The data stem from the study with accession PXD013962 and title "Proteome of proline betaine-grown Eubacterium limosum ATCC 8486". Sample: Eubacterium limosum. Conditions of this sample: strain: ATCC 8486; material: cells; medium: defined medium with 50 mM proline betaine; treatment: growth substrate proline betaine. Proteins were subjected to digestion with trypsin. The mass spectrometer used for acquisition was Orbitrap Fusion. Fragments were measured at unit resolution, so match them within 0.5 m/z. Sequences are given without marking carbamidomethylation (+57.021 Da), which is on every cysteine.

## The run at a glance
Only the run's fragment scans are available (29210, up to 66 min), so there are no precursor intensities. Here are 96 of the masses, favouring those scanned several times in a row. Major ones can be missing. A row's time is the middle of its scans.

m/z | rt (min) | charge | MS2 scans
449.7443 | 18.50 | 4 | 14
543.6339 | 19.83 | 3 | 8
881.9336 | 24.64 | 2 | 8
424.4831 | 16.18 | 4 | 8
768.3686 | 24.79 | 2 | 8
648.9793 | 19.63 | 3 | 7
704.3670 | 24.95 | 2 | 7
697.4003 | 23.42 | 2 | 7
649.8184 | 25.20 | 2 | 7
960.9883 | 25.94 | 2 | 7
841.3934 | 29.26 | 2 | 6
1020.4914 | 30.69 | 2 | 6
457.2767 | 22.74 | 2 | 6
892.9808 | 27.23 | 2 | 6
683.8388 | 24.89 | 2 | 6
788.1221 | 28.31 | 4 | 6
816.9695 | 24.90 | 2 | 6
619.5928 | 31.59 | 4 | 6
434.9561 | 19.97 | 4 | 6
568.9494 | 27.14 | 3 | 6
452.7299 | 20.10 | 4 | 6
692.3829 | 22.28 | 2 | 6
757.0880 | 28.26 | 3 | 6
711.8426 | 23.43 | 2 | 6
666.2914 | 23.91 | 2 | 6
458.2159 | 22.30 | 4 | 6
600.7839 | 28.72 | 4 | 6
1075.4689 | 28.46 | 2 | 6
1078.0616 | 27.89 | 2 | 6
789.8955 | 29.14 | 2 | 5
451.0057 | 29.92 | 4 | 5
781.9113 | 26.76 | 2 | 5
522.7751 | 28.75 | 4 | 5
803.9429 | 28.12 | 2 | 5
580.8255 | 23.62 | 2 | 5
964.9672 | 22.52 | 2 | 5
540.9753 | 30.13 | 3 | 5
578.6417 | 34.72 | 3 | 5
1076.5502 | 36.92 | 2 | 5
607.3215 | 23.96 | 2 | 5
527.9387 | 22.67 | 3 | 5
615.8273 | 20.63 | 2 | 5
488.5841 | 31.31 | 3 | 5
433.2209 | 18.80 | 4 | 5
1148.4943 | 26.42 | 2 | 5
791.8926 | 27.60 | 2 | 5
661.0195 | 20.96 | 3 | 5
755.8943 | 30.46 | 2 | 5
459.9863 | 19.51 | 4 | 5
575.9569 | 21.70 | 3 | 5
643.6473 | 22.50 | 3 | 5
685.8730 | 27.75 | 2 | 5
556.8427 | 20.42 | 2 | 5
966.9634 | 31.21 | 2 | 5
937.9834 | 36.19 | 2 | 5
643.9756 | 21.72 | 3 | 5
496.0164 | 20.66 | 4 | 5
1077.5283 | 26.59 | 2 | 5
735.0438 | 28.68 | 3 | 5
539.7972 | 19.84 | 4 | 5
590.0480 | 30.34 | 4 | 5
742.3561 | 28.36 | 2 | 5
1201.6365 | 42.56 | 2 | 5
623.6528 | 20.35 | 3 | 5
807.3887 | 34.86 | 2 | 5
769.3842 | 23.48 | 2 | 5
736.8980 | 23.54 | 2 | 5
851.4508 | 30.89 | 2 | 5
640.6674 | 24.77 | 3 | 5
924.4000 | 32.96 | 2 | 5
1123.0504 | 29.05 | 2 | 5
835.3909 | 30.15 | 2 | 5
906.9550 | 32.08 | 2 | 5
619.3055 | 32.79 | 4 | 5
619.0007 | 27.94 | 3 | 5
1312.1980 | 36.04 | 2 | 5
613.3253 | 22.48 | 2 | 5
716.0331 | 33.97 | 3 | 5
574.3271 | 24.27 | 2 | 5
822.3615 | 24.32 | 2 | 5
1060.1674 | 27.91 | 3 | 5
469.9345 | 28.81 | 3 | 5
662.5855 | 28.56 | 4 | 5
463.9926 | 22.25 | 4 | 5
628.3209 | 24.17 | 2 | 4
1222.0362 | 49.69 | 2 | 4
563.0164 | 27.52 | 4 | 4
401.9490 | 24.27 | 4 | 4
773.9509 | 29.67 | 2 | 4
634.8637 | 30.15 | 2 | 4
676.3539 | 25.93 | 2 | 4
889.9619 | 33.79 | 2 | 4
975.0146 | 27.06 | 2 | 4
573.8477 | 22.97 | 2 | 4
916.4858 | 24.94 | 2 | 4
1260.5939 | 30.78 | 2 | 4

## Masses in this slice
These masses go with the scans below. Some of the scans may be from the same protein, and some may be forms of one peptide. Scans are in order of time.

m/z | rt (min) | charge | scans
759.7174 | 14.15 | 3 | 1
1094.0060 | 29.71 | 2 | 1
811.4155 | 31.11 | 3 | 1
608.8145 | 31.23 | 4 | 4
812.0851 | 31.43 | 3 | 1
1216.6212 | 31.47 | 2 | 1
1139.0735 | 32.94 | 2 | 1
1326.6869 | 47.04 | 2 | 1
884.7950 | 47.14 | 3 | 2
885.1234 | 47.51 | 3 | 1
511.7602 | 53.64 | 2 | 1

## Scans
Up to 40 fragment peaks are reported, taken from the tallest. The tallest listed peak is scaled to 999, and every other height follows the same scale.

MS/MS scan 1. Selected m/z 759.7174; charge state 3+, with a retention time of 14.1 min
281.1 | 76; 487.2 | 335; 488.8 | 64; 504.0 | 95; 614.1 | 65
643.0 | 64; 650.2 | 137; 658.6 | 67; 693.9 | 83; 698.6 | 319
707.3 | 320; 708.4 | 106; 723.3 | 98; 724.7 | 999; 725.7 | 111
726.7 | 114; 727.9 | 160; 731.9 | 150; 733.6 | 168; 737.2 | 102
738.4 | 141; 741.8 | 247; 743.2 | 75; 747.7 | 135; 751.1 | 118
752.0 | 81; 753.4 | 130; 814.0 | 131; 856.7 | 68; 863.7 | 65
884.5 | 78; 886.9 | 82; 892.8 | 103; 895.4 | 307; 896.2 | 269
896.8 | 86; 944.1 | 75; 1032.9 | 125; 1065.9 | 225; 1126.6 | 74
Interpretation: VIDFLSGHSAVTWVNYPDQK picked at isotope +1 (good)
Peak identities:
ion	m/z
y4	487.2
b13++	707.3
b13-H2O++	698.6
b16++	895.4
b19++	1065.9
y5	650.2
b14-H2O++	747.7
b15++	814.0
precursor-H2O+++	753.4
y18++	1032.9
b16-NH3++ or b16-H2O++	886.9
b17++	944.1
b11	1126.6
b12++	614.1

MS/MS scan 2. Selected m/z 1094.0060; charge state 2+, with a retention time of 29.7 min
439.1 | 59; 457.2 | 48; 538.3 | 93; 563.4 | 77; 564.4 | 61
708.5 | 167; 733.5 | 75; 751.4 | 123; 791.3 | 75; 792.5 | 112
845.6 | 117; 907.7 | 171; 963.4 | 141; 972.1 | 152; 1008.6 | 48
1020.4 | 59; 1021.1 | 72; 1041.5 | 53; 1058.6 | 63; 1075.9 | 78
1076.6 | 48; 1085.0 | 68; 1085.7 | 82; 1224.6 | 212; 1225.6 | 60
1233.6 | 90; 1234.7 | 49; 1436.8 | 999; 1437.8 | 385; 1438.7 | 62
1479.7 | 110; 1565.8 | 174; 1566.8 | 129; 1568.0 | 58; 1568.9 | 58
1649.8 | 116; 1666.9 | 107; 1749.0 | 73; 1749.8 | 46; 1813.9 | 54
Interpretation: FPEFTEPDESYHGIVYTR (firm)
Peak identities:
ion	m/z
y12	1436.8
y12 iso1	1437.8
y10	1224.6
y13	1565.8
y15++	907.7
y6	708.5
y16++	972.1
b8	963.4
y13 iso1	1566.8
b6	751.4
y7	845.6
b14	1649.8
b12	1479.7
y14	1666.9
y4	538.3
b6-H2O	733.5
b15	1749.0
precursor-H2O++	1085.0
y10 iso1	1225.6
y17++	1020.4
y15	1813.9
y8	1008.6
b15 iso1	1749.8

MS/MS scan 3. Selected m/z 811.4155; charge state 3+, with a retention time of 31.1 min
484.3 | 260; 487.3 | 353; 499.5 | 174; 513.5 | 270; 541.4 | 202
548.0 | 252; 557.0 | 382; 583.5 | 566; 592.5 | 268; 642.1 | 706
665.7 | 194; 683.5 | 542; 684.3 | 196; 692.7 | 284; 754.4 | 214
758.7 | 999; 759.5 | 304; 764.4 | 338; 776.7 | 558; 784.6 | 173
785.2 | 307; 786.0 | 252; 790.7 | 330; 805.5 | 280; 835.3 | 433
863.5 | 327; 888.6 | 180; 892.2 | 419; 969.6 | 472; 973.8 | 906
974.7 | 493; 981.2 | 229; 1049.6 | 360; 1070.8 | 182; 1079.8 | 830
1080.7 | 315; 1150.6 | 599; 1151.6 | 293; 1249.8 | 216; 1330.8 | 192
Interpretation: RVIDFLSGHSAVTWVNYPDQK (firm)
Peak identities:
ion	m/z
b17++	973.8
b19++	1079.8
b12++	642.1
y9	1150.6
b11-H2O++	583.5
b15++	835.3
b16++	892.2
b10++	557.0
y8	1049.6
y4	487.3
y6	764.4
y7	863.5
b14++	785.2
y9 iso1	1151.6
b13++	692.7
precursor-H2O+++	805.5
b9++	513.5
b11++	592.5
b4	484.3
b10-H2O++	548.0
y10	1249.8
b19-H2O++	1070.8
b8	888.6

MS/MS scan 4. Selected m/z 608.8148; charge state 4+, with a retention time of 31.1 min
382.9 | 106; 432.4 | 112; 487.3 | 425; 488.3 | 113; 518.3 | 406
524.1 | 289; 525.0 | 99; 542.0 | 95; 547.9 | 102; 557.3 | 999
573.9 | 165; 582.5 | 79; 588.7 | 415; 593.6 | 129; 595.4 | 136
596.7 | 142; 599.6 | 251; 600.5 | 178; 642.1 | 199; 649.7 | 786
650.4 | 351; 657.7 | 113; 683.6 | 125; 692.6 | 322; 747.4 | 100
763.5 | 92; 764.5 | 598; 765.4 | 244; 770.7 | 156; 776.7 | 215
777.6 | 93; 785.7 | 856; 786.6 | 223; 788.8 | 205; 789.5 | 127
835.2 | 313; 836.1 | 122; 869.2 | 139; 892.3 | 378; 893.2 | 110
The same neutral mass as scan 3, in a different charge state and at about the same time. The peaks in common include that scan's b12++, b13++, b14++, b15++, b16++, y4 and y6.
Interpretation: RVIDFLSGHSAVTWVNYPDQK (good)
Peak identities:
ion	m/z
b14++	785.7
b17+++	649.7
y6	764.5
y4	487.3
b16++	892.3
y5	650.4
b13++	692.6
b15++	835.2
y6 iso1	765.4
b14-H2O++	776.7
b12++	642.1
y4 iso1	488.3
y7++	432.4
y6++	382.9
y6-NH3	747.4

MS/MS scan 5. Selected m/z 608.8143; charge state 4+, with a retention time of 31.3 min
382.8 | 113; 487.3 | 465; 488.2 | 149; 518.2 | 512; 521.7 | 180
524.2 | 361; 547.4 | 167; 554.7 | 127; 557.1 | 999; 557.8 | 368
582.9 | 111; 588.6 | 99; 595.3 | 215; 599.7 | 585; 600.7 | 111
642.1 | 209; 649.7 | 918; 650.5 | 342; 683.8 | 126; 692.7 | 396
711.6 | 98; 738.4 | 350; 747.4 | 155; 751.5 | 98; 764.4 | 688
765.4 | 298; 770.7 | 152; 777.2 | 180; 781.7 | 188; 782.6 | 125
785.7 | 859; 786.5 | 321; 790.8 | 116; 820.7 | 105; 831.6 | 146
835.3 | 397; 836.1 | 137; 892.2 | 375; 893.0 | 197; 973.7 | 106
The same precursor as scan 4 and at about the same time. Recurring here: that scan's b13++, b14++, b15++, b16++, b17+++, y4, y6 and y6++.
Interpretation: RVIDFLSGHSAVTWVNYPDQK (good)
Peak identities:
ion	m/z
b10++ or b15+++	557.1
b17+++	649.7
b14++	785.7
y6	764.4
y4	487.3
b15++	835.3
b13++	692.7
b16++	892.2
b14+++	524.2
y6 iso1	765.4
b12++	642.1
y6-NH3	747.4
y4 iso1	488.2
b7	831.6
y6++	382.8
b17++	973.7

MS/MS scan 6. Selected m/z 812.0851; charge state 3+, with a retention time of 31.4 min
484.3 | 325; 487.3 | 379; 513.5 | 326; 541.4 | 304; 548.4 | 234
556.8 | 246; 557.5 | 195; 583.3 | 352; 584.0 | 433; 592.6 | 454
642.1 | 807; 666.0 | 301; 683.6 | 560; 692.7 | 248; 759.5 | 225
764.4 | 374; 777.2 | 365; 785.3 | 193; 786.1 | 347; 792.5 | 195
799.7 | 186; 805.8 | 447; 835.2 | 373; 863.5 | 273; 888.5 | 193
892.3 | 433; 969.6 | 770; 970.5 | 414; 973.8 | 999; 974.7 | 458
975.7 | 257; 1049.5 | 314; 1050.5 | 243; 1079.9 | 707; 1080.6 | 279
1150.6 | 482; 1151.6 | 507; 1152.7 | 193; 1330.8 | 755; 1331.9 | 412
Interpretation: RVIDFLSGHSAVTWVNYPDQK picked at isotope +2 (firm)
Peak identities:
ion	m/z
b17++	973.8
b12++	642.1
b19++	1079.9
y9	1150.6
b11++	592.6
precursor-H2O+++	805.8
b16++	892.3
y4	487.3
y6	764.4
b15++	835.2
b9++	513.5
b4	484.3
y8	1049.5
y7	863.5
b13++	692.7
b10++	556.8
y8 iso1	1050.5
y20+++	759.5
y14-H2O++	792.5
b8	888.5
b14++	785.3

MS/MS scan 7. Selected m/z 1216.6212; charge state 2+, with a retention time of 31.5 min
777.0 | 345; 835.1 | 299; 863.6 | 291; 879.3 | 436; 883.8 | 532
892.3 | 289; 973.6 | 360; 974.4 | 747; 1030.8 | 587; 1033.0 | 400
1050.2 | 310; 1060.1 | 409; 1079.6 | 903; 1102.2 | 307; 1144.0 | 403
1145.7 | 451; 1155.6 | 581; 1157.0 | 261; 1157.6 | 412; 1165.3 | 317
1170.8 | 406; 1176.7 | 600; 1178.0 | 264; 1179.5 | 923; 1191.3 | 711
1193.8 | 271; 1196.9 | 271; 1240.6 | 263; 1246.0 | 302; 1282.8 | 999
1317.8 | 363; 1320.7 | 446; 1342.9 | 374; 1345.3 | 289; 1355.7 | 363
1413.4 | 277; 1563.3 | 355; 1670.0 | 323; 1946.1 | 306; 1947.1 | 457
Same neutral mass as scan 3, at another charge and at about the same time. The peaks in common include that scan's b15++, b17++, b19++ and y7.
Interpretation: RVIDFLSGHSAVTWVNYPDQK (good)
Peak identities:
ion	m/z
b12	1282.8
b19++	1079.6
y11	1320.7
b17++	973.6
b17	1946.1
b15++	835.1
y7	863.6
b16++ or y16-H2O++	892.3

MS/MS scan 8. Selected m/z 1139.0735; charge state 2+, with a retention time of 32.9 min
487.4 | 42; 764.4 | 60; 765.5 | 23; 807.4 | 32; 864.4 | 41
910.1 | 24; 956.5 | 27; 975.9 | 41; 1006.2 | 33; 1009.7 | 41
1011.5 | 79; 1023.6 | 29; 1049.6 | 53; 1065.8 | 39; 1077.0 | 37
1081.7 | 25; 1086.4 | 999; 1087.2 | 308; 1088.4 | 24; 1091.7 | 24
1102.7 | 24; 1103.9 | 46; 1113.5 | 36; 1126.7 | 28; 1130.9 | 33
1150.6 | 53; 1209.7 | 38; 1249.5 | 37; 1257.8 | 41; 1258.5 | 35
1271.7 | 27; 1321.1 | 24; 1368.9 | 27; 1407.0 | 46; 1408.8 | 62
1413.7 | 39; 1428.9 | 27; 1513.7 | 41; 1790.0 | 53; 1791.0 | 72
Interpretation: VIDFLSGHSAVTWVNYPDQK picked at isotope +1 (good)
Peak identities:
ion	m/z
b16 iso1	1791.0
y6	764.4
y9	1150.6
b16	1790.0
y8	1049.6
y4	487.4
b10-H2O	1009.7
b13	1413.7
b12-H2O	1209.7
y18-H2O++	1023.6
b11	1126.7
b9	956.5
y6 iso1	765.5

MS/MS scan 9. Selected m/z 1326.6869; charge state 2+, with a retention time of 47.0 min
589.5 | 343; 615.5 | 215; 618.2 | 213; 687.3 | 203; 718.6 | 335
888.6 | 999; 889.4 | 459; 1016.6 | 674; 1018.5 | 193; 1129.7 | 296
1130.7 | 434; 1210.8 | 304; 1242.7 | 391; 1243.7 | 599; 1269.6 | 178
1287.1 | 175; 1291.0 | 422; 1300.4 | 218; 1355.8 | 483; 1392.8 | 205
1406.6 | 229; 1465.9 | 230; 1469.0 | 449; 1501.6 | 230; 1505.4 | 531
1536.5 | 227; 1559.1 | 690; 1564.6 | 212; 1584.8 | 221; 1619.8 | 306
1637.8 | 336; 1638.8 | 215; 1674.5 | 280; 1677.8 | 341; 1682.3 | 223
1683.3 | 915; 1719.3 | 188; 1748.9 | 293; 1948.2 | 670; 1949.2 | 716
Interpretation: DTGACISPFNSFLLLQGLETLSLR (good)
Peak identities:
ion	m/z
y8	888.6
y17 iso1	1949.2
y9	1016.6
y17	1948.2
y12	1355.8
y8 iso1	889.4
y11	1242.7
y5	589.5
y6	718.6
y10	1129.7
b6	618.2
b13-H2O	1392.8
b7-H2O	687.3
y18++	1018.5
a12 or y23++	1269.6

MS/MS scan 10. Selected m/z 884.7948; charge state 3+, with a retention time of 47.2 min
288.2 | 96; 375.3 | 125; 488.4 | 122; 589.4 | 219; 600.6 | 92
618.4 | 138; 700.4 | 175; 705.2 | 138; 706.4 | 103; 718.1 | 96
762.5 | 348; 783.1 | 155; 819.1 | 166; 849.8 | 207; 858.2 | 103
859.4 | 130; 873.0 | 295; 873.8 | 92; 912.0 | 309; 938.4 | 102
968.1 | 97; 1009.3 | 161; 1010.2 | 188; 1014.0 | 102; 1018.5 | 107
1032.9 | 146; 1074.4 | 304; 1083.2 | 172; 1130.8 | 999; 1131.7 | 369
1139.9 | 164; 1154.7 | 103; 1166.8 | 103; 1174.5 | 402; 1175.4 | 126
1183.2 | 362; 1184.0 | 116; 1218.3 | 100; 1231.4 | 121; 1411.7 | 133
Same neutral mass as scan 9, at another charge and at about the same time. Shared peaks include scan 9's b6, y5 and y18++.
Interpretation: DTGACISPFNSFLLLQGLETLSLR (good)
Peak identities:
ion	m/z
b21-H2O++	1130.8
b22-H2O++	1174.5
b22++	1183.2
b14++	762.5
y19++ or b20-H2O++	1074.4
y5	589.4
y6-H2O	700.4
b20++	1083.2
b15++	819.1
b21++	1139.9
y18-H2O++	1009.3
b19++	1032.9
b6	618.4
b7	705.2
y3	375.3
y4	488.4
y18++	1018.5
y20++	1154.7
b18++	968.1
y2	288.2

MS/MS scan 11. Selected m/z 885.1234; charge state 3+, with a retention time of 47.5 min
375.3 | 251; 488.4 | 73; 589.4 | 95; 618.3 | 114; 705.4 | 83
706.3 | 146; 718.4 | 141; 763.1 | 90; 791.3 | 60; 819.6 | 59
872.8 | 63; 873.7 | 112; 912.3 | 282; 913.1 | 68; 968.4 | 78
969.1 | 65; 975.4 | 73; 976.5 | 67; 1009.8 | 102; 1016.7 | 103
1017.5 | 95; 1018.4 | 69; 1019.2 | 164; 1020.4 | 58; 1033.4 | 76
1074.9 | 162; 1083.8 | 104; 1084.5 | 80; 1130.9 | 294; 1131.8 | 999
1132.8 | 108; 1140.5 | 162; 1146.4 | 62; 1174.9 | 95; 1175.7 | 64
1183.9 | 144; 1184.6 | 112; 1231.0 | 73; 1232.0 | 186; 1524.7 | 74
Against scan 10, this peptide measures about 0.99 Da heavier. Shared peaks include scan 10's b6, b7, y3, y4 and y5.
Interpretation: DTGACISPFN[+0.9840]SFLLLQGLETLSLR (fair)
Peak identities:
ion	m/z
b17++	912.3
y3	375.3
b21++	1140.5
b13++	706.3
b22++	1183.9
y6	718.4
b6	618.3
b20++	1083.8
y9	1016.7
y18-H2O++	1009.8
y5	589.4
b22-H2O++	1174.9
b14++	763.1
b7	705.4
b14	1524.7
y17++	975.4
y4	488.4
b15++	819.6

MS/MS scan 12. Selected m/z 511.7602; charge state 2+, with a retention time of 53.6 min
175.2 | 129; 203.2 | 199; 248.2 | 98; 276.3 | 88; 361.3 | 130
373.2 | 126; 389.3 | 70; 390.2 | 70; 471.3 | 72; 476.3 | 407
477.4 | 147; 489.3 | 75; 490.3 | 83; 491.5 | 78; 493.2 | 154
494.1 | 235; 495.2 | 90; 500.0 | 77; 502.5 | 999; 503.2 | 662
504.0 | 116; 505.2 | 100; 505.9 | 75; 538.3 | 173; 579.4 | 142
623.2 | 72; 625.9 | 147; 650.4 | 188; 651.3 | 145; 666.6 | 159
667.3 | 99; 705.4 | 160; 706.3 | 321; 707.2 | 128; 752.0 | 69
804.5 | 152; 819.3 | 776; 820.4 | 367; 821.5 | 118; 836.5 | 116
Interpretation: DAGEAAFITK (firm)
Peak identities:
ion	m/z
precursor-H2O++	502.5
y6	650.4
y5	579.4
y3	361.3
b4	373.2
y8	836.5
y2	248.2
y4-H2O	490.3
y7++	390.2

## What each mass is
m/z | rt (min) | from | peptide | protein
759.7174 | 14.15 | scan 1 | VIDFLSGHSAVTWVNYPDQK picked at isotope +1 | O-acetylhomoserine aminocarboxypropyltransferase (A0AAC9QSA2)
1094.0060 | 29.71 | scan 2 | FPEFTEPDESYHGIVYTR | O-acetylhomoserine aminocarboxypropyltransferase (A0AAC9QSA2)
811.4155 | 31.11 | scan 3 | RVIDFLSGHSAVTWVNYPDQK | O-acetylhomoserine aminocarboxypropyltransferase (A0AAC9QSA2)
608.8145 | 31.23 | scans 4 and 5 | RVIDFLSGHSAVTWVNYPDQK | O-acetylhomoserine aminocarboxypropyltransferase (A0AAC9QSA2)
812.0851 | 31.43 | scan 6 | RVIDFLSGHSAVTWVNYPDQK picked at isotope +2 | O-acetylhomoserine aminocarboxypropyltransferase (A0AAC9QSA2)
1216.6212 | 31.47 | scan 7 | RVIDFLSGHSAVTWVNYPDQK | O-acetylhomoserine aminocarboxypropyltransferase (A0AAC9QSA2)
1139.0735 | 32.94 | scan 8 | VIDFLSGHSAVTWVNYPDQK picked at isotope +1 | O-acetylhomoserine aminocarboxypropyltransferase (A0AAC9QSA2)
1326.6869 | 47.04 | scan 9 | DTGACISPFNSFLLLQGLETLSLR | O-acetylhomoserine aminocarboxypropyltransferase (A0AAC9QSA2)
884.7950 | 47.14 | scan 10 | DTGACISPFNSFLLLQGLETLSLR | O-acetylhomoserine aminocarboxypropyltransferase (A0AAC9QSA2)
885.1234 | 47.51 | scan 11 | DTGACISPFN[+0.9840]SFLLLQGLETLSLR (uncertain) | O-acetylhomoserine aminocarboxypropyltransferase (A0AAC9QSA2), if the peptide is right
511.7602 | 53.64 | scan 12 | DAGEAAFITK | O-acetylhomoserine aminocarboxypropyltransferase (A0AAC9QSA2)

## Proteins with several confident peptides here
- Scans 1, 2, 3, 4, 5, 6, 7, 8, 9, 10 and 12: 5 peptides of O-acetylhomoserine aminocarboxypropyltransferase (B2M23_03855, A0AAC9QSA2). These scans cover residues 236-263, 271-294 and 304-324 of its 429 residues. Scan 11 may belong here too.